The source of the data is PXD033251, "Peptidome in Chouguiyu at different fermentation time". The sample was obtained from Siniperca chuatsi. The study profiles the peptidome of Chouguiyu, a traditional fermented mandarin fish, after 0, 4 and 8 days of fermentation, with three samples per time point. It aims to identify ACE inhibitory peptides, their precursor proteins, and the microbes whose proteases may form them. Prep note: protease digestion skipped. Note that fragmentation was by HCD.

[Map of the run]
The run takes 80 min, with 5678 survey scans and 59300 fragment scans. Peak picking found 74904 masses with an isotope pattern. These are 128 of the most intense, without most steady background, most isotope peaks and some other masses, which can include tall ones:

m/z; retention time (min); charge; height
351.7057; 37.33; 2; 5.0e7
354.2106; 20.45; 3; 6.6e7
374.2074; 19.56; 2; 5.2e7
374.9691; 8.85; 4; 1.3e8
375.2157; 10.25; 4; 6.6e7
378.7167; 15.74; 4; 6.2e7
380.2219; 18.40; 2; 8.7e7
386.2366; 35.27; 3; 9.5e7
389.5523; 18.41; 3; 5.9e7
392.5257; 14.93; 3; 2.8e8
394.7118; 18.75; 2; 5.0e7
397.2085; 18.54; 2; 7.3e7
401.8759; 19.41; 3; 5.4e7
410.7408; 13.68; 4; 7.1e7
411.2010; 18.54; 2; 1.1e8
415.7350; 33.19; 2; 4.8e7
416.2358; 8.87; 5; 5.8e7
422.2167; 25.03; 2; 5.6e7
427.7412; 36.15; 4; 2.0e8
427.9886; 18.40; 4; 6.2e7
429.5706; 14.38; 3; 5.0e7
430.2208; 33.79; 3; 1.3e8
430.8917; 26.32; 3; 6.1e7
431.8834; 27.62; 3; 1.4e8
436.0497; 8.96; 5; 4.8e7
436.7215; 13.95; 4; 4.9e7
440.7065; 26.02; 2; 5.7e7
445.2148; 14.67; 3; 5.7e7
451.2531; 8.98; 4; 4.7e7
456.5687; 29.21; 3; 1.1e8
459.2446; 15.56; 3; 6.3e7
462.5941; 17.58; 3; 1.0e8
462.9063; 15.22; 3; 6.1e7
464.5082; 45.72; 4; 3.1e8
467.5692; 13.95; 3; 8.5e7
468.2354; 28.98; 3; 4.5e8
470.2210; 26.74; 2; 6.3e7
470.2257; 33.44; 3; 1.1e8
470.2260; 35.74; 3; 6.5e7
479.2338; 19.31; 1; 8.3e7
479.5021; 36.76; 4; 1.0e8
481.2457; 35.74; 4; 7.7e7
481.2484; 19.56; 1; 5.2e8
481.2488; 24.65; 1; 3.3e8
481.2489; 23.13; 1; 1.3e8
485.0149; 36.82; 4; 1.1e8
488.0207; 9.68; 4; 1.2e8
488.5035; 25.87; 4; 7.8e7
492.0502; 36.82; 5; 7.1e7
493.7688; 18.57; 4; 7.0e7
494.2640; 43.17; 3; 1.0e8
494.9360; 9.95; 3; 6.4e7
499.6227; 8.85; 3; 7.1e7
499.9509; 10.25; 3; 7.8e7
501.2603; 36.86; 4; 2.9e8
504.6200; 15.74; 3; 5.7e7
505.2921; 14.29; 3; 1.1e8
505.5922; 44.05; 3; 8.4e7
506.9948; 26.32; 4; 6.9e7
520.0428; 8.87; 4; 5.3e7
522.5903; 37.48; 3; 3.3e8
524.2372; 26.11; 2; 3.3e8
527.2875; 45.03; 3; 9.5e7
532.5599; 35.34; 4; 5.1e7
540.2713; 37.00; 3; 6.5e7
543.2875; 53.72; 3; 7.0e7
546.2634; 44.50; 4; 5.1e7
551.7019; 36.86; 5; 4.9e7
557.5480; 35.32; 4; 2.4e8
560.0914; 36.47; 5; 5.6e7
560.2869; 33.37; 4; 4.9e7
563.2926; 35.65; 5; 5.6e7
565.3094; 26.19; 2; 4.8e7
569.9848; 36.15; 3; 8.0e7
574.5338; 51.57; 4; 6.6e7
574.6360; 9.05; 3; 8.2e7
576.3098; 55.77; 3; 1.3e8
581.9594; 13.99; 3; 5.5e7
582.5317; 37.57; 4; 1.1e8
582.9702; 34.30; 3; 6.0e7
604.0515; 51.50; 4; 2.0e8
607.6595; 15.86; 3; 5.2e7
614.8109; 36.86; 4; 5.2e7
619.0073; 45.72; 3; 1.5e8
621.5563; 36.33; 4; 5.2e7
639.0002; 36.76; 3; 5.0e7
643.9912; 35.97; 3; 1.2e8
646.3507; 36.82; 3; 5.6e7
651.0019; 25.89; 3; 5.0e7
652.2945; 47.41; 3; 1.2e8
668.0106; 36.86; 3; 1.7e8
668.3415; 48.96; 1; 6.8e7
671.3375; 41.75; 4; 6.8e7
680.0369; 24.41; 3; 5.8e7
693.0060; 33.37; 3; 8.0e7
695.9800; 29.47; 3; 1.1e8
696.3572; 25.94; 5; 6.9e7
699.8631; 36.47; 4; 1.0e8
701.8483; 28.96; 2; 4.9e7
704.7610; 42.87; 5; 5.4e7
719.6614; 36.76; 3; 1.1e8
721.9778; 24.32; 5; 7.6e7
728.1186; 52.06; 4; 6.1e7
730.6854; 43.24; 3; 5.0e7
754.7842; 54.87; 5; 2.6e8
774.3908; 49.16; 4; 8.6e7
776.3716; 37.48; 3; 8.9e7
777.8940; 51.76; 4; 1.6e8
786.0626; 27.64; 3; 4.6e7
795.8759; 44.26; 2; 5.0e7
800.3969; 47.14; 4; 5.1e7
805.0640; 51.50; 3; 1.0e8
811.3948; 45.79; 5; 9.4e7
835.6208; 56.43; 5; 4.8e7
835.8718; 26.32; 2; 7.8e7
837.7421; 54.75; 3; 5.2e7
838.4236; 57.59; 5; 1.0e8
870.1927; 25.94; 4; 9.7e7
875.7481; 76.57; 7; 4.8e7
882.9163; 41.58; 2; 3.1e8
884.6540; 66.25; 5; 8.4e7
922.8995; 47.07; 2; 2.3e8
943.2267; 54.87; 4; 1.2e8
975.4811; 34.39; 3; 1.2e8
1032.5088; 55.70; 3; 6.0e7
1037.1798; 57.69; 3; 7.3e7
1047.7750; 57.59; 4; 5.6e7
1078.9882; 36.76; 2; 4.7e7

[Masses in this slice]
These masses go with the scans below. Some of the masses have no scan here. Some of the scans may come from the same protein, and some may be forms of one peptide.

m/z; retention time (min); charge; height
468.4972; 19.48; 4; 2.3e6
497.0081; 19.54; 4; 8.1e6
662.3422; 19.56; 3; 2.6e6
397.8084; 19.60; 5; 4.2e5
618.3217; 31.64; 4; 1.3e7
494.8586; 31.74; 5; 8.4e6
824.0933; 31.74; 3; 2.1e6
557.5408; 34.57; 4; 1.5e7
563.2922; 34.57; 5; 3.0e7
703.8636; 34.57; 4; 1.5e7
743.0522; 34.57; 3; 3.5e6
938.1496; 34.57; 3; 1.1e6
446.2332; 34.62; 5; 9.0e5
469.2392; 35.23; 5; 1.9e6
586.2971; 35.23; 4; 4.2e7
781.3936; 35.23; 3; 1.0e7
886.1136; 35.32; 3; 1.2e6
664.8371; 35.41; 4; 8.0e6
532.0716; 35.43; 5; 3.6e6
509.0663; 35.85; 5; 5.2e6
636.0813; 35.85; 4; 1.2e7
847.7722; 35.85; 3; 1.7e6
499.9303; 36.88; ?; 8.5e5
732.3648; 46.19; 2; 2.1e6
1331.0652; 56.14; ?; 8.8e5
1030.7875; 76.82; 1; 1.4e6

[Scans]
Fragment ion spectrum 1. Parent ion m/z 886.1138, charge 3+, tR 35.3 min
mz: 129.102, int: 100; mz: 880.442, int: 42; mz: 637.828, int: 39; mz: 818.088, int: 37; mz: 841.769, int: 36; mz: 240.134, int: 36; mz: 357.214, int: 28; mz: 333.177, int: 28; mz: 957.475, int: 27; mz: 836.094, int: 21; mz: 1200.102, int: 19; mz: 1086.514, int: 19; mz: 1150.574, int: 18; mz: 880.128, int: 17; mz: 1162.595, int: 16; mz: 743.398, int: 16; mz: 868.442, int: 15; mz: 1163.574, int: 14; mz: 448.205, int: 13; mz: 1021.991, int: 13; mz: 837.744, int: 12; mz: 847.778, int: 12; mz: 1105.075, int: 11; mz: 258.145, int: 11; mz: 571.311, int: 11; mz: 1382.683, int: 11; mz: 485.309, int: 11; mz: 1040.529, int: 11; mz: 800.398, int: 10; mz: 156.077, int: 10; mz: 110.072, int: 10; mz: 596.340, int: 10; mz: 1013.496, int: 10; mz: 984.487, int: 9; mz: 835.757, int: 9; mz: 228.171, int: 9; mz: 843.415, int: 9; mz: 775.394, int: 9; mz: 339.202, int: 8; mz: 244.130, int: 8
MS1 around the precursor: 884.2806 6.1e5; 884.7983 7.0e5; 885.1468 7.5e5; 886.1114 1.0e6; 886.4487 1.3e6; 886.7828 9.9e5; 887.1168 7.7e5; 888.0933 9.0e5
Proposed peptide: KEVKEEPAEAVGDWRKNIEDKAD (0.90)
Source protein: Troponin I (B9VJM2, Siniperca chuatsi)
Fragment annotation:
mz: 129.102, int: 100 "?"; mz: 880.442, int: 42 "precursor-NH3+++"; mz: 637.828, int: 39 "y10++"; mz: 818.088, int: 37 "?"; mz: 841.769, int: 36 "?"; mz: 240.134, int: 36 "b2-H2O"; mz: 357.214, int: 28 "b3"; mz: 333.177, int: 28 "y3"; mz: 957.475, int: 27 "y17++"; mz: 836.094, int: 21 "?"; mz: 1200.102, int: 19 "y21++"; mz: 1086.514, int: 19 "y19++"; mz: 1150.574, int: 18 "y20++"; mz: 880.128, int: 17 "?"; mz: 1162.595, int: 16 "b20++"; mz: 743.398, int: 16 "b6"; mz: 868.442, int: 15 "?"; mz: 1163.574, int: 14 "?"; mz: 448.205, int: 13 "y4"; mz: 1021.991, int: 13 "y18++"; mz: 837.744, int: 12 "?"; mz: 847.778, int: 12 "?"; mz: 1105.075, int: 11 "b19++"; mz: 258.145, int: 11 "b2"; mz: 571.311, int: 11 "?"; mz: 1382.683, int: 11 "b13"; mz: 485.309, int: 11 "b4"; mz: 1040.529, int: 11 "b9"; mz: 800.398, int: 10 "y14-NH3++"; mz: 156.077, int: 10 "?"; mz: 110.072, int: 10 "?"; mz: 596.340, int: 10 "b5-H2O"; mz: 1013.496, int: 10 "y18-NH3++"; mz: 984.487, int: 9 "?"; mz: 835.757, int: 9 "?"; mz: 228.171, int: 9 "internal-VK"; mz: 843.415, int: 9 "y22+++"; mz: 775.394, int: 9 "?"; mz: 339.202, int: 8 "b3-H2O"; mz: 244.130, int: 8 "internal-DK"

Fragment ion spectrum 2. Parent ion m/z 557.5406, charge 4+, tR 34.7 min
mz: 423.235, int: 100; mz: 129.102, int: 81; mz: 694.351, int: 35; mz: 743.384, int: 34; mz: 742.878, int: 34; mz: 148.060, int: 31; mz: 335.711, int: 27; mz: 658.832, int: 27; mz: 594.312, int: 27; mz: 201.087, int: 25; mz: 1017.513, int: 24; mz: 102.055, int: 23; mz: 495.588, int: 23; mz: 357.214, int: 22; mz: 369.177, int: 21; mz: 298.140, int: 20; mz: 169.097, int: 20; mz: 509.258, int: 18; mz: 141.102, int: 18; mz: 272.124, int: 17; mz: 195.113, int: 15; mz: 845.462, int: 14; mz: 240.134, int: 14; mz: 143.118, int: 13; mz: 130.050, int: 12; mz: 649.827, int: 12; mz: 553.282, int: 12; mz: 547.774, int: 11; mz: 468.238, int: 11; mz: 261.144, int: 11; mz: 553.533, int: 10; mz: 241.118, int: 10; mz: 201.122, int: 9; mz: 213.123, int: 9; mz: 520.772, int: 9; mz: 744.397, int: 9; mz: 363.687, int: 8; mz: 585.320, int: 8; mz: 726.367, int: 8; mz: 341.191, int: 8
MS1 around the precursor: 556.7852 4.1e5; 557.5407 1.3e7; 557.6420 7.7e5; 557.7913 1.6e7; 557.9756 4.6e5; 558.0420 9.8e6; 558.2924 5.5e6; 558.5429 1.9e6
Relative to scan 1, the neutral mass is about 429.19 Da lighter. Recurring here: scan 1's b3. Moved by the same mass, divided by the ion's charge: scan 1's y10++ to 423.235 (y6++ here), y17++ to 742.878 (y13++ here).
Proposed peptide: KEVKEEPAEAVGDWRKNIE (0.99)
Source protein: Troponin I (B9VJM2, Siniperca chuatsi)
Fragment annotation:
mz: 423.235, int: 100 "y6++"; mz: 129.102, int: 81 "?"; mz: 694.351, int: 35 "y12++"; mz: 743.384, int: 34 "y13++ isotope"; mz: 742.878, int: 34 "y13++"; mz: 148.060, int: 31 "y1"; mz: 335.711, int: 27 "?"; mz: 658.832, int: 27 "y11++"; mz: 594.312, int: 27 "y10++"; mz: 201.087, int: 25 "internal-AE"; mz: 1017.513, int: 24 "y8"; mz: 102.055, int: 23 "imm E"; mz: 495.588, int: 23 "y13+++"; mz: 357.214, int: 22 "b3"; mz: 369.177, int: 21 "internal-PAEA"; mz: 298.140, int: 20 "internal-EPA"; mz: 169.097, int: 20 "internal-PA"; mz: 509.258, int: 18 "y8++"; mz: 141.102, int: 18 "internal-PA-CO"; mz: 272.124, int: 17 "internal-AEA"; mz: 195.113, int: 15 "?"; mz: 845.462, int: 14 "y6"; mz: 240.134, int: 14 "b2-H2O"; mz: 143.118, int: 13 "?"; mz: 130.050, int: 12 "y1-H2O"; mz: 649.827, int: 12 "y11-H2O++"; mz: 553.282, int: 12 "precursor-NH3++++"; mz: 547.774, int: 11 "b10-NH3++"; mz: 468.238, int: 11 "?"; mz: 261.144, int: 11 "y2"; mz: 553.533, int: 10 "precursor-NH3++++ isotope"; mz: 241.118, int: 10 "b2-NH3"; mz: 201.122, int: 9 "?"; mz: 213.123, int: 9 "?"; mz: 520.772, int: 9 "?"; mz: 744.397, int: 9 "?"; mz: 363.687, int: 8 "b6-NH3++"; mz: 585.320, int: 8 "?"; mz: 726.367, int: 8 "b6-NH3"; mz: 341.191, int: 8 "?"

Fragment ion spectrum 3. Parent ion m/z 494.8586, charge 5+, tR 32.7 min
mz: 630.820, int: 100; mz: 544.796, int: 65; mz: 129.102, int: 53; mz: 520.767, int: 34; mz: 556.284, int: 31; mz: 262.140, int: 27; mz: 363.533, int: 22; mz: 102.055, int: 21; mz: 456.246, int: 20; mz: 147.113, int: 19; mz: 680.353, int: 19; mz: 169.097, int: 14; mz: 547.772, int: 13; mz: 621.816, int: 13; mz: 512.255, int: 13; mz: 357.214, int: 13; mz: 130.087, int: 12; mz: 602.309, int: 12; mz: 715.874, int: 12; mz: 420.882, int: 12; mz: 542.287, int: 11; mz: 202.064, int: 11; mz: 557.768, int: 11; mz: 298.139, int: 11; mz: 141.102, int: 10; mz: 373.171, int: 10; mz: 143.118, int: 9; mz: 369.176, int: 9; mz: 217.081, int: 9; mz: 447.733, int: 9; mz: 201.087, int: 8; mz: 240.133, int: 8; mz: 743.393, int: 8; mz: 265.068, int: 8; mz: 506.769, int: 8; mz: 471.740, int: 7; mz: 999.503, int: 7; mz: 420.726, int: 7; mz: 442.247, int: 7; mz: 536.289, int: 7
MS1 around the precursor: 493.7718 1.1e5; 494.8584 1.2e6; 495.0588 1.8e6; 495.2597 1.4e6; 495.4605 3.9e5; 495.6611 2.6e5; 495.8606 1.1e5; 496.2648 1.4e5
Compared with scan 1, the neutral mass is about 186.06 Da lighter. The peaks in common include that scan's b3 and b6. Moved by the same mass, divided by the ion's charge: scan 1's y3 to 147.113 (y1 here), y4 to 262.140 (y2 here), y10++ to 544.796 (y8++ here).
Proposed peptide: KEVKEEPAEAVGDWRKNIEDK (0.99)
Source protein: Troponin I (B9VJM2, Siniperca chuatsi)
Fragment annotation:
mz: 630.820, int: 100 "y10++"; mz: 544.796, int: 65 "y8++"; mz: 129.102, int: 53 "y1-H2O"; mz: 520.767, int: 34 "b9++"; mz: 556.284, int: 31 "b10++"; mz: 262.140, int: 27 "y2"; mz: 363.533, int: 22 "y8+++"; mz: 102.055, int: 21 "imm E"; mz: 456.246, int: 20 "b8++"; mz: 147.113, int: 19 "y1"; mz: 680.353, int: 19 "y11++"; mz: 169.097, int: 14 "internal-PA"; mz: 547.772, int: 13 "b10-NH3++"; mz: 621.816, int: 13 "y10-H2O++"; mz: 512.255, int: 13 "b9-NH3++"; mz: 357.214, int: 13 "b3"; mz: 130.087, int: 12 "y1-NH3"; mz: 602.309, int: 12 "y9++"; mz: 715.874, int: 12 "y12++"; mz: 420.882, int: 12 "y10+++"; mz: 542.287, int: 11 "?"; mz: 202.064, int: 11 "?"; mz: 557.768, int: 11 "?"; mz: 298.139, int: 11 "internal-EPA"; mz: 141.102, int: 10 "internal-PA-CO"; mz: 373.171, int: 10 "y3-H2O"; mz: 143.118, int: 9 "?"; mz: 369.176, int: 9 "internal-PAEA"; mz: 217.081, int: 9 "?"; mz: 447.733, int: 9 "b8-NH3++"; mz: 201.087, int: 8 "internal-AE"; mz: 240.133, int: 8 "b2-H2O"; mz: 743.393, int: 8 "b6"; mz: 265.068, int: 8 "?"; mz: 506.769, int: 8 "?"; mz: 471.740, int: 7 "?"; mz: 999.503, int: 7 "?"; mz: 420.726, int: 7 "b7++"; mz: 442.247, int: 7 "?"; mz: 536.289, int: 7 "?"

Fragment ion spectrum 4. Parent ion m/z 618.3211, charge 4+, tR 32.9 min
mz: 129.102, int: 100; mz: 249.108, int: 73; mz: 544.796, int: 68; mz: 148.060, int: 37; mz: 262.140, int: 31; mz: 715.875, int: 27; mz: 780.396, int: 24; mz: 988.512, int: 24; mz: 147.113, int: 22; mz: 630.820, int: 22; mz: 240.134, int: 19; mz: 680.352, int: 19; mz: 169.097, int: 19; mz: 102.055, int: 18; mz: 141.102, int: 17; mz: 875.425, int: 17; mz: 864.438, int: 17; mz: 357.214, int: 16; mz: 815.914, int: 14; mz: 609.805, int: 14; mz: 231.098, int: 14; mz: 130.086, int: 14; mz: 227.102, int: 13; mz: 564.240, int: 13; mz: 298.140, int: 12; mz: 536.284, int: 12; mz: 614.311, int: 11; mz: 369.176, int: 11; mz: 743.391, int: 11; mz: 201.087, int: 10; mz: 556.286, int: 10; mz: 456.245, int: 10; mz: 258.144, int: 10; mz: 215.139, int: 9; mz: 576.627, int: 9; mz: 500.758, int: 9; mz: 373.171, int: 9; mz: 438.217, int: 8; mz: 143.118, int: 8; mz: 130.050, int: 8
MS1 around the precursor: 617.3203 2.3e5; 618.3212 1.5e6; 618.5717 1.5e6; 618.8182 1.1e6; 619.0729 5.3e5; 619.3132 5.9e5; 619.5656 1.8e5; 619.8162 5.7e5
Same neutral mass as scan 3, in a different charge state and at about the same time. The peaks in common include scan 3's b8++, b10++, y1, y2, y8++, y10++, y11++ and y12++.
Proposed peptide: KEVKEEPAEAVGDWRKNIEDK (0.99)
Source protein: Troponin I (B9VJM2, Siniperca chuatsi)
Fragment annotation:
mz: 129.102, int: 100 "y1-H2O"; mz: 249.108, int: 73 "?"; mz: 544.796, int: 68 "y8++"; mz: 148.060, int: 37 "?"; mz: 262.140, int: 31 "y2"; mz: 715.875, int: 27 "y12++"; mz: 780.396, int: 24 "y13++"; mz: 988.512, int: 24 "?"; mz: 147.113, int: 22 "y1"; mz: 630.820, int: 22 "y10++"; mz: 240.134, int: 19 "b2-H2O"; mz: 680.352, int: 19 "y11++"; mz: 169.097, int: 19 "internal-PA"; mz: 102.055, int: 18 "imm E"; mz: 141.102, int: 17 "internal-PA-CO"; mz: 875.425, int: 17 "?"; mz: 864.438, int: 17 "y15++"; mz: 357.214, int: 16 "b3"; mz: 815.914, int: 14 "y14++"; mz: 609.805, int: 14 "?"; mz: 231.098, int: 14 "?"; mz: 130.086, int: 14 "y1-NH3"; mz: 227.102, int: 13 "internal-EP"; mz: 564.240, int: 13 "?"; mz: 298.140, int: 12 "internal-EPA"; mz: 536.284, int: 12 "y8-NH3++"; mz: 614.311, int: 11 "?"; mz: 369.176, int: 11 "internal-PAEA"; mz: 743.391, int: 11 "b6"; mz: 201.087, int: 10 "internal-AE"; mz: 556.286, int: 10 "b10++"; mz: 456.245, int: 10 "b8++"; mz: 258.144, int: 10 "b2"; mz: 215.139, int: 9 "?"; mz: 576.627, int: 9 "y15+++"; mz: 500.758, int: 9 "?"; mz: 373.171, int: 9 "y3-H2O"; mz: 438.217, int: 8 "?"; mz: 143.118, int: 8 "?"; mz: 130.050, int: 8 "?"

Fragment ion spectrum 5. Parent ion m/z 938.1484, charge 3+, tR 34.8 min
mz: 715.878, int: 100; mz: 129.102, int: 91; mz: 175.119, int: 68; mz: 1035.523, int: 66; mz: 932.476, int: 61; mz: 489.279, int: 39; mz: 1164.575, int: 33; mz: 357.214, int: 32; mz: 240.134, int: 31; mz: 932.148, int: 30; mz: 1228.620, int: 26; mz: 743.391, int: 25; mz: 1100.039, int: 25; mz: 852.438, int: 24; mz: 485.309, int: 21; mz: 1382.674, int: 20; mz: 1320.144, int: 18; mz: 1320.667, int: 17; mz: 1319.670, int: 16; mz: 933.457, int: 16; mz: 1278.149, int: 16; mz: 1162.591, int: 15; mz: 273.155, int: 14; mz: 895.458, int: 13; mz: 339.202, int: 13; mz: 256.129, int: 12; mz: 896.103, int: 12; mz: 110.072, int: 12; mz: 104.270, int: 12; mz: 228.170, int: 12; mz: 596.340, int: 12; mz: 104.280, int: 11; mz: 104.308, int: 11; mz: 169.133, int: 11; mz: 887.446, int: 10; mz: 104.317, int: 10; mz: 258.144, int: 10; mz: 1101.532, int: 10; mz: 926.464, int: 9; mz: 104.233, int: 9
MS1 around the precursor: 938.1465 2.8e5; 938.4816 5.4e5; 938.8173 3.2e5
Against scan 1, the neutral mass is about 156.10 Da heavier. Shared peaks include that scan's b2, b3, b4, b6, b13 and b20++. Shifted by that mass, divided by the ion's charge: scan 1's y3 to 489.279 (y4 here), y10++ to 715.878 (y11++ here), y17++ to 1035.523 (y18++ here), y18++ to 1100.039 (y19++ here), y19++ to 1164.575 (y20++ here).
Proposed peptide: KEVKEEPAEAVGDWRKNIEDKADR (0.90)
Source protein: Troponin I (B9VJM2, Siniperca chuatsi)
Fragment annotation:
mz: 715.878, int: 100 "y11++"; mz: 129.102, int: 91 "?"; mz: 175.119, int: 68 "y1"; mz: 1035.523, int: 66 "y18++"; mz: 932.476, int: 61 "precursor-NH3+++"; mz: 489.279, int: 39 "y4"; mz: 1164.575, int: 33 "y20++"; mz: 357.214, int: 32 "b3"; mz: 240.134, int: 31 "b2-H2O"; mz: 932.148, int: 30 "precursor-H2O+++"; mz: 1228.620, int: 26 "y21++"; mz: 743.391, int: 25 "b6"; mz: 1100.039, int: 25 "y19++"; mz: 852.438, int: 24 "y22+++"; mz: 485.309, int: 21 "b4"; mz: 1382.674, int: 20 "b13"; mz: 1320.144, int: 18 "?"; mz: 1320.667, int: 17 "?"; mz: 1319.670, int: 16 "b23++"; mz: 933.457, int: 16 "?"; mz: 1278.149, int: 16 "y22++"; mz: 1162.591, int: 15 "b20++"; mz: 273.155, int: 14 "?"; mz: 895.458, int: 13 "?"; mz: 339.202, int: 13 "b3-H2O"; mz: 256.129, int: 12 "?"; mz: 896.103, int: 12 "?"; mz: 110.072, int: 12 "?"; mz: 104.270, int: 12 "?"; mz: 228.170, int: 12 "internal-VK"; mz: 596.340, int: 12 "b5-H2O"; mz: 104.280, int: 11 "?"; mz: 104.308, int: 11 "?"; mz: 169.133, int: 11 "?"; mz: 887.446, int: 10 "?"; mz: 104.317, int: 10 "?"; mz: 258.144, int: 10 "b2"; mz: 1101.532, int: 10 "?"; mz: 926.464, int: 9 "?"; mz: 104.233, int: 9 "?"

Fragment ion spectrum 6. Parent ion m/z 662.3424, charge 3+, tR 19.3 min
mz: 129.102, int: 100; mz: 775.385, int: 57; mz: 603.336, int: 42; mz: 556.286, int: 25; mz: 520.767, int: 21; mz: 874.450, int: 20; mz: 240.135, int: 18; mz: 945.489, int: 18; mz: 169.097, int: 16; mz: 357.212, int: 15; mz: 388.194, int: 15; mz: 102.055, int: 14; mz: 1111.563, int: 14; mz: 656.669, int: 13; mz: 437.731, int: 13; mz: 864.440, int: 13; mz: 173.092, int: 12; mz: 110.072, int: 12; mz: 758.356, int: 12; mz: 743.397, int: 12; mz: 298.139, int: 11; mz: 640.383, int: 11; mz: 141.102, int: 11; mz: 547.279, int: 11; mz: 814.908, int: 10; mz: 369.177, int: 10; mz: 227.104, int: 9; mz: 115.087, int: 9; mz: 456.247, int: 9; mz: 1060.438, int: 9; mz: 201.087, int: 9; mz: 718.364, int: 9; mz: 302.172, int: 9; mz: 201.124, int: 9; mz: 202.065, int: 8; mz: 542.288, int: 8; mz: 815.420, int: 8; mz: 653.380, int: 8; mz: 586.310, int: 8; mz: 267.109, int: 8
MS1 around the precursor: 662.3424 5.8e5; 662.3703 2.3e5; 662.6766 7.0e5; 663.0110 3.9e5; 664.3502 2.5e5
Relative to scan 2, the neutral mass is about 242.13 Da lighter. Shared peaks include scan 2's b3. Shifted by that mass, divided by the ion's charge: that scan's y6 to 603.336 (y4 here), y6++ to 302.172 (y4++ here), y8 to 775.385 (y6 here), y8++ to 388.194 (y6++ here).
Proposed peptide: KEVKEEPAEAVGDWRKN (0.99)
Source protein: Troponin I (B9VJM2, Siniperca chuatsi)
Fragment annotation:
mz: 129.102, int: 100 "?"; mz: 775.385, int: 57 "y6"; mz: 603.336, int: 42 "y4"; mz: 556.286, int: 25 "b10++"; mz: 520.767, int: 21 "b9++"; mz: 874.450, int: 20 "y7"; mz: 240.135, int: 18 "b2-H2O"; mz: 945.489, int: 18 "y8"; mz: 169.097, int: 16 "internal-PA"; mz: 357.212, int: 15 "b3"; mz: 388.194, int: 15 "y6++"; mz: 102.055, int: 14 "imm E"; mz: 1111.563, int: 14 "b10"; mz: 656.669, int: 13 "precursor-NH3+++"; mz: 437.731, int: 13 "y7++"; mz: 864.440, int: 13 "y15++"; mz: 173.092, int: 12 "internal-AE-CO"; mz: 110.072, int: 12 "?"; mz: 758.356, int: 12 "y6-NH3"; mz: 743.397, int: 12 "b6"; mz: 298.139, int: 11 "internal-EPA"; mz: 640.383, int: 11 "?"; mz: 141.102, int: 11 "internal-PA-CO"; mz: 547.279, int: 11 "b10-H2O++"; mz: 814.908, int: 10 "y14++"; mz: 369.177, int: 10 "internal-PAEA"; mz: 227.104, int: 9 "internal-EP"; mz: 115.087, int: 9 "?"; mz: 456.247, int: 9 "b8++"; mz: 1060.438, int: 9 "?"; mz: 201.087, int: 9 "internal-AE"; mz: 718.364, int: 9 "y5"; mz: 302.172, int: 9 "y4++"; mz: 201.124, int: 9 "?"; mz: 202.065, int: 8 "?"; mz: 542.288, int: 8 "?"; mz: 815.420, int: 8 "?"; mz: 653.380, int: 8 "?"; mz: 586.310, int: 8 "y4-NH3"; mz: 267.109, int: 8 "?"

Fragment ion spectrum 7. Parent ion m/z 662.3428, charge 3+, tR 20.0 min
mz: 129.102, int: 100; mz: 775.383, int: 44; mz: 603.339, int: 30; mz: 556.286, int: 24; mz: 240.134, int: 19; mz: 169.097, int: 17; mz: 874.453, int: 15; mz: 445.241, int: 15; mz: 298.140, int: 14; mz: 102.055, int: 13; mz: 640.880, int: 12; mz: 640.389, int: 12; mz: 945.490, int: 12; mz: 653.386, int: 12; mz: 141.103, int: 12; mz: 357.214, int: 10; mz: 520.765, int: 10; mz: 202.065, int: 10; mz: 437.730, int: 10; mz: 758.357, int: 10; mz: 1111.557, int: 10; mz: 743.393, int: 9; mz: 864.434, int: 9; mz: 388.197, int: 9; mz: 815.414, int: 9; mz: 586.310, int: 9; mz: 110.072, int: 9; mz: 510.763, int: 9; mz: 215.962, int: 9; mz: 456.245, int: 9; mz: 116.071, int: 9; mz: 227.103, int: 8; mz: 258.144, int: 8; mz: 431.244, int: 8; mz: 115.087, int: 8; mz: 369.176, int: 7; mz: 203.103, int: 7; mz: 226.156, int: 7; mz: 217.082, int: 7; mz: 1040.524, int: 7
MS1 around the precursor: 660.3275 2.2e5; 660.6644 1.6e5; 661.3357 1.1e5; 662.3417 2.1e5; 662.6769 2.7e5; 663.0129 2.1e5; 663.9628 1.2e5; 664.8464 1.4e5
Same precursor as scan 6. The peaks in common include that scan's b10++, y4, y6, y6++, y7, y7++, y8 and y15++.
Proposed peptide: KEVKEEPAEAVGDWRKN (0.99)
Source protein: Troponin I (B9VJM2, Siniperca chuatsi)
Fragment annotation:
mz: 129.102, int: 100 "?"; mz: 775.383, int: 44 "y6"; mz: 603.339, int: 30 "y4"; mz: 556.286, int: 24 "b10++"; mz: 240.134, int: 19 "b2-H2O"; mz: 169.097, int: 17 "internal-PA"; mz: 874.453, int: 15 "y7"; mz: 445.241, int: 15 "?"; mz: 298.140, int: 14 "internal-EPA"; mz: 102.055, int: 13 "imm E"; mz: 640.880, int: 12 "?"; mz: 640.389, int: 12 "?"; mz: 945.490, int: 12 "y8"; mz: 653.386, int: 12 "?"; mz: 141.103, int: 12 "internal-PA-CO"; mz: 357.214, int: 10 "b3"; mz: 520.765, int: 10 "b9++"; mz: 202.065, int: 10 "?"; mz: 437.730, int: 10 "y7++"; mz: 758.357, int: 10 "y6-NH3"; mz: 1111.557, int: 10 "b10"; mz: 743.393, int: 9 "b6"; mz: 864.434, int: 9 "y15++"; mz: 388.197, int: 9 "y6++"; mz: 815.414, int: 9 "?"; mz: 586.310, int: 9 "y4-NH3"; mz: 110.072, int: 9 "?"; mz: 510.763, int: 9 "?"; mz: 215.962, int: 9 "?"; mz: 456.245, int: 9 "b8++"; mz: 116.071, int: 9 "?"; mz: 227.103, int: 8 "internal-EP"; mz: 258.144, int: 8 "b2"; mz: 431.244, int: 8 "?"; mz: 115.087, int: 8 "?"; mz: 369.176, int: 7 "internal-PAEA"; mz: 203.103, int: 7 "?"; mz: 226.156, int: 7 "?"; mz: 217.082, int: 7 "?"; mz: 1040.524, int: 7 "b9"

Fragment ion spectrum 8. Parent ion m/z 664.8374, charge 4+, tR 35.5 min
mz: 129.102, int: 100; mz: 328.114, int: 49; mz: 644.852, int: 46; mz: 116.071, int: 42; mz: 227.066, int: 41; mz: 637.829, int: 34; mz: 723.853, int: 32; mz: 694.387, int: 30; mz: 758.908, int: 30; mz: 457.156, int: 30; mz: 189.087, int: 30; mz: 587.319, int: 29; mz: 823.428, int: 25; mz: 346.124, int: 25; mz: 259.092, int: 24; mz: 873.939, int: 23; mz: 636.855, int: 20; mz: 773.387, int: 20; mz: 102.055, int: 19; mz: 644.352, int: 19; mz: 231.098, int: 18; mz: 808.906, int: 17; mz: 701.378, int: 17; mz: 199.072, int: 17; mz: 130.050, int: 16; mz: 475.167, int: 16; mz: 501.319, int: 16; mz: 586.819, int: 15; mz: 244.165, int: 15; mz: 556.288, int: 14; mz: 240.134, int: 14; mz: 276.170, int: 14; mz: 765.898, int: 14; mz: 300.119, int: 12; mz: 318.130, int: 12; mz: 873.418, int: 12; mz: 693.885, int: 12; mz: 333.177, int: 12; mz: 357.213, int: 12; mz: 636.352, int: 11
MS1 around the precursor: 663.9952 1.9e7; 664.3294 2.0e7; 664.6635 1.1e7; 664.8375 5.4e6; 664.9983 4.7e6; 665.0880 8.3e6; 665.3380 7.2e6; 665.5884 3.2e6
The same neutral mass as scan 1, in a different charge state and at about the same time. The peaks in common include that scan's b3, y3 and y10++.
Proposed peptide: KEVKEEPAEAVGDWRKNIEDKAD (0.90)
Source protein: Troponin I (B9VJM2, Siniperca chuatsi)
Fragment annotation:
mz: 129.102, int: 100 "?"; mz: 328.114, int: 49 "?"; mz: 644.852, int: 46 "?"; mz: 116.071, int: 42 "?"; mz: 227.066, int: 41 "?"; mz: 637.829, int: 34 "y10++"; mz: 723.853, int: 32 "y12++"; mz: 694.387, int: 30 "?"; mz: 758.908, int: 30 "?"; mz: 457.156, int: 30 "?"; mz: 189.087, int: 30 "?"; mz: 587.319, int: 29 "?"; mz: 823.428, int: 25 "?"; mz: 346.124, int: 25 "?"; mz: 259.092, int: 24 "?"; mz: 873.939, int: 23 "?"; mz: 636.855, int: 20 "?"; mz: 773.387, int: 20 "y13++"; mz: 102.055, int: 19 "imm E"; mz: 644.352, int: 19 "?"; mz: 231.098, int: 18 "?"; mz: 808.906, int: 17 "y14++"; mz: 701.378, int: 17 "?"; mz: 199.072, int: 17 "?"; mz: 130.050, int: 16 "?"; mz: 475.167, int: 16 "?"; mz: 501.319, int: 16 "?"; mz: 586.819, int: 15 "?"; mz: 244.165, int: 15 "?"; mz: 556.288, int: 14 "b10++"; mz: 240.134, int: 14 "b2-H2O"; mz: 276.170, int: 14 "?"; mz: 765.898, int: 14 "?"; mz: 300.119, int: 12 "?"; mz: 318.130, int: 12 "?"; mz: 873.418, int: 12 "?"; mz: 693.885, int: 12 "?"; mz: 333.177, int: 12 "y3"; mz: 357.213, int: 12 "b3"; mz: 636.352, int: 11 "?"

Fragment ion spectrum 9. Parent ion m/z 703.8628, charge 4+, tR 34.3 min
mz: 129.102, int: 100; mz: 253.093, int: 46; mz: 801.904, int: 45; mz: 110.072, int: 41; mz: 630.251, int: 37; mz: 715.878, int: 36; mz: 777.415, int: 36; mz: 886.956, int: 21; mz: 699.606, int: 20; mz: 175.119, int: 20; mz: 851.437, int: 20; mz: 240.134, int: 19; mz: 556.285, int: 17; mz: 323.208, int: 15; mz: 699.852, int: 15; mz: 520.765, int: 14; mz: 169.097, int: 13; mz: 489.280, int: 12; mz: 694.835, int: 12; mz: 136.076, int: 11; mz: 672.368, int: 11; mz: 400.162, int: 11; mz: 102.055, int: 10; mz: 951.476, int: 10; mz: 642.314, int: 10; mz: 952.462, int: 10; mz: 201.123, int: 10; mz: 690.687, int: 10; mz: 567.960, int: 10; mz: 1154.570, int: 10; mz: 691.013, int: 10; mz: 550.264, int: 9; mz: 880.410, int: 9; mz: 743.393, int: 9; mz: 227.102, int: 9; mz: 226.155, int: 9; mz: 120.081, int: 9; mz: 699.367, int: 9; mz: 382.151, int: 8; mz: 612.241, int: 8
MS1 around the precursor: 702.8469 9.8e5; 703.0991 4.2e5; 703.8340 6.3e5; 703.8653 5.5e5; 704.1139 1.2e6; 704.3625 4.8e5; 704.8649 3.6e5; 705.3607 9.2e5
Same neutral mass as scan 5, in a different charge state. Shared peaks include that scan's b6, y1, y4 and y11++.
Proposed peptide: KEVKEEPAEAVGDWRKNIEDKADR (0.90)
Source protein: Troponin I (B9VJM2, Siniperca chuatsi)
Fragment annotation:
mz: 129.102, int: 100 "?"; mz: 253.093, int: 46 "?"; mz: 801.904, int: 45 "y13++"; mz: 110.072, int: 41 "?"; mz: 630.251, int: 37 "?"; mz: 715.878, int: 36 "y11++"; mz: 777.415, int: 36 "?"; mz: 886.956, int: 21 "y15++"; mz: 699.606, int: 20 "precursor-NH3++++"; mz: 175.119, int: 20 "y1"; mz: 851.437, int: 20 "y14++"; mz: 240.134, int: 19 "b2-H2O"; mz: 556.285, int: 17 "b10++"; mz: 323.208, int: 15 "?"; mz: 699.852, int: 15 "precursor-NH3++++ isotope"; mz: 520.765, int: 14 "b9++"; mz: 169.097, int: 13 "?"; mz: 489.280, int: 12 "y4"; mz: 694.835, int: 12 "?"; mz: 136.076, int: 11 "?"; mz: 672.368, int: 11 "?"; mz: 400.162, int: 11 "?"; mz: 102.055, int: 10 "imm E"; mz: 951.476, int: 10 "y16++"; mz: 642.314, int: 10 "?"; mz: 952.462, int: 10 "?"; mz: 201.123, int: 10 "?"; mz: 690.687, int: 10 "y18+++"; mz: 567.960, int: 10 "y14+++"; mz: 1154.570, int: 10 "?"; mz: 691.013, int: 10 "?"; mz: 550.264, int: 9 "?"; mz: 880.410, int: 9 "?"; mz: 743.393, int: 9 "b6"; mz: 227.102, int: 9 "?"; mz: 226.155, int: 9 "?"; mz: 120.081, int: 9 "?"; mz: 699.367, int: 9 "?"; mz: 382.151, int: 8 "?"; mz: 612.241, int: 8 "?"

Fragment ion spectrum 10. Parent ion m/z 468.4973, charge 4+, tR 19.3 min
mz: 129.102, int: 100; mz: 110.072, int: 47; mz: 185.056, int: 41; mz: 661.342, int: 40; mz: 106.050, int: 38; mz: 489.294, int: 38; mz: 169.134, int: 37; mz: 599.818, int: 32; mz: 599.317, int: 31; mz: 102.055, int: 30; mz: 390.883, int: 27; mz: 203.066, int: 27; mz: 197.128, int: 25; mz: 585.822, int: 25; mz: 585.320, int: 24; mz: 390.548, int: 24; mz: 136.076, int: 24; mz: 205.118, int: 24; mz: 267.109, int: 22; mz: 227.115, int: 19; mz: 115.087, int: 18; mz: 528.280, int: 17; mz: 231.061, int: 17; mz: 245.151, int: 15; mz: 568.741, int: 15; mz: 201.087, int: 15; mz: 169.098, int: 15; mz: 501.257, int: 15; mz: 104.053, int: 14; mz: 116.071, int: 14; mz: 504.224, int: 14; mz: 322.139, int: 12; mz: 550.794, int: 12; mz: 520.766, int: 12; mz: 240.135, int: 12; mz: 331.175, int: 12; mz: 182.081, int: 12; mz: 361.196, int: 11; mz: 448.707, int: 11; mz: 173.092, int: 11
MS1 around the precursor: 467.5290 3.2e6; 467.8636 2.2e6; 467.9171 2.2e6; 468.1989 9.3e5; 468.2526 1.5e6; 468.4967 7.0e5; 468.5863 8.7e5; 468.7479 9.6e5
Compared with scan 6, the neutral mass is about 114.05 Da lighter. The peaks in common include scan 6's b9++. Shifted by that mass, divided by the ion's charge: scan 6's y4 to 489.294 (y3 here), y4++ to 245.151 (y3++ here), y6 to 661.342 (y5 here), y6++ to 331.175 (y5++ here).
Proposed peptide: KEVKEEPAEAVGDWRK (0.60)
Source protein: Troponin I (B9VJM2, Siniperca chuatsi), if the peptide is right
Fragment annotation:
mz: 129.102, int: 100 "y1-H2O"; mz: 110.072, int: 47 "?"; mz: 185.056, int: 41 "?"; mz: 661.342, int: 40 "y5"; mz: 106.050, int: 38 "?"; mz: 489.294, int: 38 "y3"; mz: 169.134, int: 37 "?"; mz: 599.818, int: 32 "?"; mz: 599.317, int: 31 "?"; mz: 102.055, int: 30 "imm E"; mz: 390.883, int: 27 "?"; mz: 203.066, int: 27 "?"; mz: 197.128, int: 25 "?"; mz: 585.822, int: 25 "?"; mz: 585.320, int: 24 "?"; mz: 390.548, int: 24 "?"; mz: 136.076, int: 24 "?"; mz: 205.118, int: 24 "?"; mz: 267.109, int: 22 "?"; mz: 227.115, int: 19 "?"; mz: 115.087, int: 18 "?"; mz: 528.280, int: 17 "?"; mz: 231.061, int: 17 "?"; mz: 245.151, int: 15 "y3++"; mz: 568.741, int: 15 "?"; mz: 201.087, int: 15 "?"; mz: 169.098, int: 15 "?"; mz: 501.257, int: 15 "?"; mz: 104.053, int: 14 "?"; mz: 116.071, int: 14 "?"; mz: 504.224, int: 14 "?"; mz: 322.139, int: 12 "?"; mz: 550.794, int: 12 "?"; mz: 520.766, int: 12 "b9++"; mz: 240.135, int: 12 "b2-H2O"; mz: 331.175, int: 12 "y5++"; mz: 182.081, int: 12 "?"; mz: 361.196, int: 11 "?"; mz: 448.707, int: 11 "?"; mz: 173.092, int: 11 "?"

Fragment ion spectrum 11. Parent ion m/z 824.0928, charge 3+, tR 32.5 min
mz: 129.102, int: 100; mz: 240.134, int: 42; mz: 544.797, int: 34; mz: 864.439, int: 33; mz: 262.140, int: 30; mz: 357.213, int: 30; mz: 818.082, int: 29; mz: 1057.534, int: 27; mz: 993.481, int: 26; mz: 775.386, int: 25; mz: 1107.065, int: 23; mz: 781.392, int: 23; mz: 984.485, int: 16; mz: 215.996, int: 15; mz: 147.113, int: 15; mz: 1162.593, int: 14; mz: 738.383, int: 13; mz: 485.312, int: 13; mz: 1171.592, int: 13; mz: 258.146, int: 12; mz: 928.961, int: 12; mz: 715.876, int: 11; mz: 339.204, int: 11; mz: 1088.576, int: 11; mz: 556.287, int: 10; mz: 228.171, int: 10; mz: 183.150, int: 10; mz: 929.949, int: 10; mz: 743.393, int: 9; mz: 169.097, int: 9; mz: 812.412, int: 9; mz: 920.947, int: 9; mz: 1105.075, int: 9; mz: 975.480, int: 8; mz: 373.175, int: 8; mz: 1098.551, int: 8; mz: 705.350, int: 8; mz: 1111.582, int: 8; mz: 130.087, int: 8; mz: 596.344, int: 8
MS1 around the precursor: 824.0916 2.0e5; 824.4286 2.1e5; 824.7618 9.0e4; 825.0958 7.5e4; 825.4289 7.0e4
Same neutral mass as scan 3, in a different charge state and at about the same time. Recurring here: that scan's b3, b6, b10++, y1, y2, y8++ and y12++.
Proposed peptide: KEVKEEPAEAVGDWRKNIEDK (0.99)
Source protein: Troponin I (B9VJM2, Siniperca chuatsi)
Fragment annotation:
mz: 129.102, int: 100 "y1-H2O"; mz: 240.134, int: 42 "b2-H2O"; mz: 544.797, int: 34 "y8++"; mz: 864.439, int: 33 "y15++"; mz: 262.140, int: 30 "y2"; mz: 357.213, int: 30 "b3"; mz: 818.082, int: 29 "precursor-H2O+++"; mz: 1057.534, int: 27 "y18++"; mz: 993.481, int: 26 "y17++"; mz: 775.386, int: 25 "?"; mz: 1107.065, int: 23 "y19++"; mz: 781.392, int: 23 "y20+++"; mz: 984.485, int: 16 "y17-H2O++"; mz: 215.996, int: 15 "?"; mz: 147.113, int: 15 "y1"; mz: 1162.593, int: 14 "b20++"; mz: 738.383, int: 13 "y19+++"; mz: 485.312, int: 13 "b4"; mz: 1171.592, int: 13 "y20++"; mz: 258.146, int: 12 "b2"; mz: 928.961, int: 12 "y16++"; mz: 715.876, int: 11 "y12++"; mz: 339.204, int: 11 "b3-H2O"; mz: 1088.576, int: 11 "y8"; mz: 556.287, int: 10 "b10++"; mz: 228.171, int: 10 "internal-VK"; mz: 183.150, int: 10 "?"; mz: 929.949, int: 10 "?"; mz: 743.393, int: 9 "b6"; mz: 169.097, int: 9 "internal-PA"; mz: 812.412, int: 9 "?"; mz: 920.947, int: 9 "?"; mz: 1105.075, int: 9 "b19++"; mz: 975.480, int: 8 "b17-NH3++"; mz: 373.175, int: 8 "y3-H2O"; mz: 1098.551, int: 8 "y19-NH3++"; mz: 705.350, int: 8 "?"; mz: 1111.582, int: 8 "b10"; mz: 130.087, int: 8 "y1-NH3"; mz: 596.344, int: 8 "b5-H2O"

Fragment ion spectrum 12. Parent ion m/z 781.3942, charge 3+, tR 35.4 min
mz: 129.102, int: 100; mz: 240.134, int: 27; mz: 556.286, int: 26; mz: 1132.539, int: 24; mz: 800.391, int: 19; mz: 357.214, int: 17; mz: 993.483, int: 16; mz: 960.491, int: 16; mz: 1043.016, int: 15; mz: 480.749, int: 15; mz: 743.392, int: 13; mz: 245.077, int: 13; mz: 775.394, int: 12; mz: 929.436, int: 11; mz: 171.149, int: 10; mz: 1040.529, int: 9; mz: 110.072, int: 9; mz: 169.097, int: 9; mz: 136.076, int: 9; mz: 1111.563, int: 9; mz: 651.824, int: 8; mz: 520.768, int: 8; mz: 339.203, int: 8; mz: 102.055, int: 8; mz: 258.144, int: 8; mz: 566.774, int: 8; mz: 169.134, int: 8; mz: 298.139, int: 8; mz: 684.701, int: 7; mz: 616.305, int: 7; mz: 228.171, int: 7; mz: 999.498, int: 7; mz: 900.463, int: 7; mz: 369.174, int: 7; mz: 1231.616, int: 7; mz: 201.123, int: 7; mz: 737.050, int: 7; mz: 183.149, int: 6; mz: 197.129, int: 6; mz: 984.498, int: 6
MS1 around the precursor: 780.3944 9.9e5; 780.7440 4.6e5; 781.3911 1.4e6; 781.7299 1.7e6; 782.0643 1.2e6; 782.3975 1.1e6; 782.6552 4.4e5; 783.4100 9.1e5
Compared with scan 2, this peptide measures about 115.03 Da heavier. Recurring here: scan 2's b3. Shifted by that mass, divided by the ion's charge: scan 2's y6 to 960.491 (y7 here), y6++ to 480.749 (y7++ here), y8 to 1132.539 (y9 here), y8++ to 566.774 (y9++ here), y10++ to 651.824 (y11++ here).
Proposed peptide: KEVKEEPAEAVGDWRKNIED (0.90)
Source protein: Troponin I (B9VJM2, Siniperca chuatsi)
Fragment annotation:
mz: 129.102, int: 100 "?"; mz: 240.134, int: 27 "b2-H2O"; mz: 556.286, int: 26 "b10++"; mz: 1132.539, int: 24 "y9"; mz: 800.391, int: 19 "y14++"; mz: 357.214, int: 17 "b3"; mz: 993.483, int: 16 "y17++"; mz: 960.491, int: 16 "y7"; mz: 1043.016, int: 15 "y18++"; mz: 480.749, int: 15 "y7++"; mz: 743.392, int: 13 "b6"; mz: 245.077, int: 13 "y2-H2O"; mz: 775.394, int: 12 "precursor-H2O+++"; mz: 929.436, int: 11 "y16++"; mz: 171.149, int: 10 "?"; mz: 1040.529, int: 9 "b9"; mz: 110.072, int: 9 "?"; mz: 169.097, int: 9 "internal-PA"; mz: 136.076, int: 9 "?"; mz: 1111.563, int: 9 "b10"; mz: 651.824, int: 8 "y11++"; mz: 520.768, int: 8 "b9++"; mz: 339.203, int: 8 "b3-H2O"; mz: 102.055, int: 8 "imm E"; mz: 258.144, int: 8 "b2"; mz: 566.774, int: 8 "y9++"; mz: 169.134, int: 8 "?"; mz: 298.139, int: 8 "internal-EPA"; mz: 684.701, int: 7 "?"; mz: 616.305, int: 7 "y10++"; mz: 228.171, int: 7 "internal-VK"; mz: 999.498, int: 7 "?"; mz: 900.463, int: 7 "?"; mz: 369.174, int: 7 "internal-PAEA"; mz: 1231.616, int: 7 "y10"; mz: 201.123, int: 7 "?"; mz: 737.050, int: 7 "?"; mz: 183.149, int: 6 "?"; mz: 197.129, int: 6 "?"; mz: 984.498, int: 6 "?"

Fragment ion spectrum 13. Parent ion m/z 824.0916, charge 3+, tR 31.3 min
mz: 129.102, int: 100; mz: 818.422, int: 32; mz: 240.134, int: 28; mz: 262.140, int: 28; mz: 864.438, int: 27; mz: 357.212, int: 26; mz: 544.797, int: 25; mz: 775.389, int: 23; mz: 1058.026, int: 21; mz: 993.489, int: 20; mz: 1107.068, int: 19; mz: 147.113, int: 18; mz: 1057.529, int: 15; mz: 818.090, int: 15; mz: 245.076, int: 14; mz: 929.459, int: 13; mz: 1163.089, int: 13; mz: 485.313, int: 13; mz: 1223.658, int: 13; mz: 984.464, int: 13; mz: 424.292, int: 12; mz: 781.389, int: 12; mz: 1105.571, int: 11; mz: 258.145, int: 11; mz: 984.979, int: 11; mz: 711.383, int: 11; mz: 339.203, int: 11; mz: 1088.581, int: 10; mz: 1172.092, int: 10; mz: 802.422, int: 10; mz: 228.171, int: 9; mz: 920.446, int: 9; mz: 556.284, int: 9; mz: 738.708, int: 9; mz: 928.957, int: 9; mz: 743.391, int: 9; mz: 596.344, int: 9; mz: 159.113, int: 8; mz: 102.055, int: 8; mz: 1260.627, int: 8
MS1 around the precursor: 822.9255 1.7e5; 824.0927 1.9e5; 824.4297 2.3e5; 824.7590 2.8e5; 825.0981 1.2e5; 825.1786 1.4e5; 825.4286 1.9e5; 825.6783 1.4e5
Same neutral mass as scan 4, at another charge, but 2 min earlier. The peaks in common include that scan's b2, b3, b6, b10++, y1, y2, y8++ and y15++.
Proposed peptide: KEVKEEPAEAVGDWRKNIEDK (0.99)
Source protein: Troponin I (B9VJM2, Siniperca chuatsi)
Fragment annotation:
mz: 129.102, int: 100 "y1-H2O"; mz: 818.422, int: 32 "precursor-NH3+++"; mz: 240.134, int: 28 "b2-H2O"; mz: 262.140, int: 28 "y2"; mz: 864.438, int: 27 "y15++"; mz: 357.212, int: 26 "b3"; mz: 544.797, int: 25 "y8++"; mz: 775.389, int: 23 "?"; mz: 1058.026, int: 21 "y18++ isotope"; mz: 993.489, int: 20 "y17++"; mz: 1107.068, int: 19 "y19++"; mz: 147.113, int: 18 "y1"; mz: 1057.529, int: 15 "y18++"; mz: 818.090, int: 15 "precursor-H2O+++"; mz: 245.076, int: 14 "internal-ED"; mz: 929.459, int: 13 "y16++ isotope"; mz: 1163.089, int: 13 "?"; mz: 485.313, int: 13 "b4"; mz: 1223.658, int: 13 "?"; mz: 984.464, int: 13 "y17-H2O++"; mz: 424.292, int: 12 "?"; mz: 781.389, int: 12 "y20+++"; mz: 1105.571, int: 11 "?"; mz: 258.145, int: 11 "b2"; mz: 984.979, int: 11 "y17-NH3++"; mz: 711.383, int: 11 "?"; mz: 339.203, int: 11 "b3-H2O"; mz: 1088.581, int: 10 "y8"; mz: 1172.092, int: 10 "?"; mz: 802.422, int: 10 "?"; mz: 228.171, int: 9 "internal-VK"; mz: 920.446, int: 9 "y16-NH3++"; mz: 556.284, int: 9 "b10++"; mz: 738.708, int: 9 "?"; mz: 928.957, int: 9 "y16++"; mz: 743.391, int: 9 "b6"; mz: 596.344, int: 9 "b5-H2O"; mz: 159.113, int: 8 "?"; mz: 102.055, int: 8 "imm E"; mz: 1260.627, int: 8 "y10"

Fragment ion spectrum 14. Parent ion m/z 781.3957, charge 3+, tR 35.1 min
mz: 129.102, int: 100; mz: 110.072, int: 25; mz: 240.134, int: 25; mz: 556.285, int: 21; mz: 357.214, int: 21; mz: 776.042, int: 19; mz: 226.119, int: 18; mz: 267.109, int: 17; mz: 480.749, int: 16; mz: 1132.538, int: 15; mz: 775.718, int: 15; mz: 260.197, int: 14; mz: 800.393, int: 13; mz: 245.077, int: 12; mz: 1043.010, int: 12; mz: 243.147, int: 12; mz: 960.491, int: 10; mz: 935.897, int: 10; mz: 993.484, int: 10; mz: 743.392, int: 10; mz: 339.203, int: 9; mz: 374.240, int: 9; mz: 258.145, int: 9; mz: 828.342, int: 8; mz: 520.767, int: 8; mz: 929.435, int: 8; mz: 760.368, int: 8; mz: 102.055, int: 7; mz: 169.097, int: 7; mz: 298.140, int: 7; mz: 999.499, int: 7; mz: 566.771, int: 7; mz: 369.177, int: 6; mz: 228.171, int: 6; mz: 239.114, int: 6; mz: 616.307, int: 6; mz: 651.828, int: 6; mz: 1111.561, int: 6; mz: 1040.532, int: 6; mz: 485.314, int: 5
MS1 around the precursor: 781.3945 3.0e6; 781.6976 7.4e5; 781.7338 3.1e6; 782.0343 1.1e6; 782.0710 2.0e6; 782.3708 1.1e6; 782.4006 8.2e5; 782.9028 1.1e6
Same precursor as scan 12 and at about the same time. Shared peaks include that scan's y9, y9++, y10++, y11++, y14++, y16++, y17++ and y18++.
Proposed peptide: KEVKEEPAEAVGDWRKNIED (0.90)
Source protein: Troponin I (B9VJM2, Siniperca chuatsi)
Fragment annotation:
mz: 129.102, int: 100 "?"; mz: 110.072, int: 25 "?"; mz: 240.134, int: 25 "b2-H2O"; mz: 556.285, int: 21 "b10++"; mz: 357.214, int: 21 "b3"; mz: 776.042, int: 19 "?"; mz: 226.119, int: 18 "?"; mz: 267.109, int: 17 "?"; mz: 480.749, int: 16 "y7++"; mz: 1132.538, int: 15 "y9"; mz: 775.718, int: 15 "precursor-NH3+++"; mz: 260.197, int: 14 "?"; mz: 800.393, int: 13 "y14++"; mz: 245.077, int: 12 "y2-H2O"; mz: 1043.010, int: 12 "y18++"; mz: 243.147, int: 12 "internal-KN"; mz: 960.491, int: 10 "y7"; mz: 935.897, int: 10 "?"; mz: 993.484, int: 10 "y17++"; mz: 743.392, int: 10 "b6"; mz: 339.203, int: 9 "b3-H2O"; mz: 374.240, int: 9 "?"; mz: 258.145, int: 9 "b2"; mz: 828.342, int: 8 "?"; mz: 520.767, int: 8 "b9++"; mz: 929.435, int: 8 "y16++"; mz: 760.368, int: 8 "?"; mz: 102.055, int: 7 "imm E"; mz: 169.097, int: 7 "internal-PA"; mz: 298.140, int: 7 "internal-EPA"; mz: 999.499, int: 7 "?"; mz: 566.771, int: 7 "y9++"; mz: 369.177, int: 6 "internal-PAEA"; mz: 228.171, int: 6 "internal-VK"; mz: 239.114, int: 6 "?"; mz: 616.307, int: 6 "y10++"; mz: 651.828, int: 6 "y11++"; mz: 1111.561, int: 6 "b10"; mz: 1040.532, int: 6 "b9"; mz: 485.314, int: 5 "?"

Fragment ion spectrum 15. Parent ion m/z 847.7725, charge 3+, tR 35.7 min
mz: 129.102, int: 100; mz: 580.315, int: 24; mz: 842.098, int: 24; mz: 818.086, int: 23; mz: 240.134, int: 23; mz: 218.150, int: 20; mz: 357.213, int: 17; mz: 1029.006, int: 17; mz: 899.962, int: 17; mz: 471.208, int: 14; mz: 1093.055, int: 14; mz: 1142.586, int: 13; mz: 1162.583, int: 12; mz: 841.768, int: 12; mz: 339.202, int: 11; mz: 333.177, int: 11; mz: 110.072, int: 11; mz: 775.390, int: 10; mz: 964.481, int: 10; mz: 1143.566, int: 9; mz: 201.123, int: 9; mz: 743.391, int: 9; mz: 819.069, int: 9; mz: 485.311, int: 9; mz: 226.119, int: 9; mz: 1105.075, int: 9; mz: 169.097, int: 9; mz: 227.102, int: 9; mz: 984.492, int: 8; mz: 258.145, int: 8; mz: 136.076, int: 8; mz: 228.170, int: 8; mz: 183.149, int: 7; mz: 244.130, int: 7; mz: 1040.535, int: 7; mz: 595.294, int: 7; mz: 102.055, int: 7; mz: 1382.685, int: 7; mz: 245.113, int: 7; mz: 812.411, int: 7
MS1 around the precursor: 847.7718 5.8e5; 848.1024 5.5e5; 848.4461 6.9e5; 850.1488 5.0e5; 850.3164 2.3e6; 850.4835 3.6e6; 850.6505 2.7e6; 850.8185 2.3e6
Against scan 3, the neutral mass is about 71.04 Da heavier. Recurring here: scan 3's b3 and b6. Moved by the same mass, divided by the ion's charge: scan 3's y1 to 218.150 (y2 here), y2 to 333.177 (y3 here), y8++ to 580.315 (y9++ here).
Proposed peptide: KEVKEEPAEAVGDWRKNIEDKA (0.90)
Source protein: Troponin I (B9VJM2, Siniperca chuatsi)
Fragment annotation:
mz: 129.102, int: 100 "?"; mz: 580.315, int: 24 "y9++"; mz: 842.098, int: 24 "precursor-NH3+++"; mz: 818.086, int: 23 "?"; mz: 240.134, int: 23 "b2-H2O"; mz: 218.150, int: 20 "y2"; mz: 357.213, int: 17 "b3"; mz: 1029.006, int: 17 "y18++"; mz: 899.962, int: 17 "y16++"; mz: 471.208, int: 14 "?"; mz: 1093.055, int: 14 "y19++"; mz: 1142.586, int: 13 "y20++"; mz: 1162.583, int: 12 "b20++"; mz: 841.768, int: 12 "precursor-H2O+++"; mz: 339.202, int: 11 "b3-H2O"; mz: 333.177, int: 11 "y3"; mz: 110.072, int: 11 "?"; mz: 775.390, int: 10 "?"; mz: 964.481, int: 10 "y17++"; mz: 1143.566, int: 9 "?"; mz: 201.123, int: 9 "y2-NH3"; mz: 743.391, int: 9 "b6"; mz: 819.069, int: 9 "?"; mz: 485.311, int: 9 "b4"; mz: 226.119, int: 9 "?"; mz: 1105.075, int: 9 "b19++"; mz: 169.097, int: 9 "internal-PA"; mz: 227.102, int: 9 "internal-EP"; mz: 984.492, int: 8 "?"; mz: 258.145, int: 8 "b2"; mz: 136.076, int: 8 "?"; mz: 228.170, int: 8 "internal-VK"; mz: 183.149, int: 7 "?"; mz: 244.130, int: 7 "internal-DK"; mz: 1040.535, int: 7 "b9"; mz: 595.294, int: 7 "?"; mz: 102.055, int: 7 "imm E"; mz: 1382.685, int: 7 "b13"; mz: 245.113, int: 7 "?"; mz: 812.411, int: 7 "?"

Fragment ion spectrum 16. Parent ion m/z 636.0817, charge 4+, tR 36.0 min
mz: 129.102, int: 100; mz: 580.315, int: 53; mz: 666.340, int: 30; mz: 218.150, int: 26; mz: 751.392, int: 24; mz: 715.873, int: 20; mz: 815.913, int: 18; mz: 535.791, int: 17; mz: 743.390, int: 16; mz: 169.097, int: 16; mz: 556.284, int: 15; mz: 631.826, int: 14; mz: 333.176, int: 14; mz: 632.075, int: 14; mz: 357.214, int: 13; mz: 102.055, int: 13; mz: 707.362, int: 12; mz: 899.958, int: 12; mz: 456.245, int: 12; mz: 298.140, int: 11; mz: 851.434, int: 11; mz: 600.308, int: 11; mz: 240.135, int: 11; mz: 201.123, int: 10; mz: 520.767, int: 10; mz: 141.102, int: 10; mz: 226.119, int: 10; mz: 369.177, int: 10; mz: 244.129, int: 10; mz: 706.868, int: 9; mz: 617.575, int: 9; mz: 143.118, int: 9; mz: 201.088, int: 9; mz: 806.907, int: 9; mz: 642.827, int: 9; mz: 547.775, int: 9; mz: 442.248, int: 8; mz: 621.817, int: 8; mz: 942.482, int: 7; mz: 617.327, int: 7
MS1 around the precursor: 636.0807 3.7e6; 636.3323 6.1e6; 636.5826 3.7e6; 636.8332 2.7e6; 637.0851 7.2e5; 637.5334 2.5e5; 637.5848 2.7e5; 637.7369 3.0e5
Same neutral mass as scan 15, at another charge and at about the same time. The peaks in common include that scan's b3, b6, y2, y3, y9++ and y16++.
Proposed peptide: KEVKEEPAEAVGDWRKNIEDKA (0.90)
Source protein: Troponin I (B9VJM2, Siniperca chuatsi)
Fragment annotation:
mz: 129.102, int: 100 "?"; mz: 580.315, int: 53 "y9++"; mz: 666.340, int: 30 "y11++"; mz: 218.150, int: 26 "y2"; mz: 751.392, int: 24 "y13++"; mz: 715.873, int: 20 "y12++"; mz: 815.913, int: 18 "y14++"; mz: 535.791, int: 17 "?"; mz: 743.390, int: 16 "b6"; mz: 169.097, int: 16 "internal-PA"; mz: 556.284, int: 15 "b10++"; mz: 631.826, int: 14 "precursor-NH3++++"; mz: 333.176, int: 14 "y3"; mz: 632.075, int: 14 "precursor-NH3++++ isotope"; mz: 357.214, int: 13 "b3"; mz: 102.055, int: 13 "imm E"; mz: 707.362, int: 12 "y12-NH3++"; mz: 899.958, int: 12 "y16++"; mz: 456.245, int: 12 "b8++"; mz: 298.140, int: 11 "internal-EPA"; mz: 851.434, int: 11 "y15++"; mz: 600.308, int: 11 "y16+++"; mz: 240.135, int: 11 "b2-H2O"; mz: 201.123, int: 10 "y2-NH3"; mz: 520.767, int: 10 "b9++"; mz: 141.102, int: 10 "internal-PA-CO"; mz: 226.119, int: 10 "?"; mz: 369.177, int: 10 "internal-PAEA"; mz: 244.129, int: 10 "internal-DK"; mz: 706.868, int: 9 "y12-H2O++"; mz: 617.575, int: 9 "?"; mz: 143.118, int: 9 "?"; mz: 201.088, int: 9 "internal-AE"; mz: 806.907, int: 9 "y14-H2O++"; mz: 642.827, int: 9 "?"; mz: 547.775, int: 9 "b10-NH3++"; mz: 442.248, int: 8 "?"; mz: 621.817, int: 8 "?"; mz: 942.482, int: 7 "?"; mz: 617.327, int: 7 "?"

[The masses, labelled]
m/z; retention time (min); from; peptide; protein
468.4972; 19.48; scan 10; KEVKEEPAEAVGDWRK (uncertain); Troponin I (B9VJM2), if the peptide is right
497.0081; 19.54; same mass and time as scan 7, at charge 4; KEVKEEPAEAVGDWRKN; Troponin I (B9VJM2)
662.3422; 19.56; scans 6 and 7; KEVKEEPAEAVGDWRKN; Troponin I (B9VJM2)
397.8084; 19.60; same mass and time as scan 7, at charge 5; KEVKEEPAEAVGDWRKN; Troponin I (B9VJM2)
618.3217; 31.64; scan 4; KEVKEEPAEAVGDWRKNIEDK; Troponin I (B9VJM2)
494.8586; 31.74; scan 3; KEVKEEPAEAVGDWRKNIEDK; Troponin I (B9VJM2)
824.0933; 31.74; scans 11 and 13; KEVKEEPAEAVGDWRKNIEDK; Troponin I (B9VJM2)
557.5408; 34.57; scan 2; KEVKEEPAEAVGDWRKNIE; Troponin I (B9VJM2)
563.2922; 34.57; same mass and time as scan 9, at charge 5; KEVKEEPAEAVGDWRKNIEDKADR; Troponin I (B9VJM2)
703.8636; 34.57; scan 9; KEVKEEPAEAVGDWRKNIEDKADR; Troponin I (B9VJM2)
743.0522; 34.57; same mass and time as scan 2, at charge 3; KEVKEEPAEAVGDWRKNIE; Troponin I (B9VJM2)
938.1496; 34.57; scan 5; KEVKEEPAEAVGDWRKNIEDKADR; Troponin I (B9VJM2)
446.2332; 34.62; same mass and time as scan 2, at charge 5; KEVKEEPAEAVGDWRKNIE; Troponin I (B9VJM2)
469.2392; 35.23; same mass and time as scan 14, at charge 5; KEVKEEPAEAVGDWRKNIED; Troponin I (B9VJM2)
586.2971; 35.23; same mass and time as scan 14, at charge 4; KEVKEEPAEAVGDWRKNIED; Troponin I (B9VJM2)
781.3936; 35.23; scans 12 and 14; KEVKEEPAEAVGDWRKNIED; Troponin I (B9VJM2)
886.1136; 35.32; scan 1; KEVKEEPAEAVGDWRKNIEDKAD; Troponin I (B9VJM2)
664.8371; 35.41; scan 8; KEVKEEPAEAVGDWRKNIEDKAD; Troponin I (B9VJM2)
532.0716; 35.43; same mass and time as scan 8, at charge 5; KEVKEEPAEAVGDWRKNIEDKAD; Troponin I (B9VJM2)
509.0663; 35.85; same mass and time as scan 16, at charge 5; KEVKEEPAEAVGDWRKNIEDKA; Troponin I (B9VJM2)
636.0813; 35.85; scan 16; KEVKEEPAEAVGDWRKNIEDKA; Troponin I (B9VJM2)
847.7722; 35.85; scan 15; KEVKEEPAEAVGDWRKNIEDKA; Troponin I (B9VJM2)
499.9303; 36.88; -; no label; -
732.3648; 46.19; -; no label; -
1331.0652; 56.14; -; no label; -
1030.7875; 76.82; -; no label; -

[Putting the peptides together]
- Scans 1, 2, 3, 4, 5, 6, 7, 8, 9, 11, 12, 13, 14, 15 and 16: 7 peptides of Troponin I (B9VJM2, Siniperca chuatsi). These scans cover residues 141-164 of its 171 residues. Scan 10 may belong here too.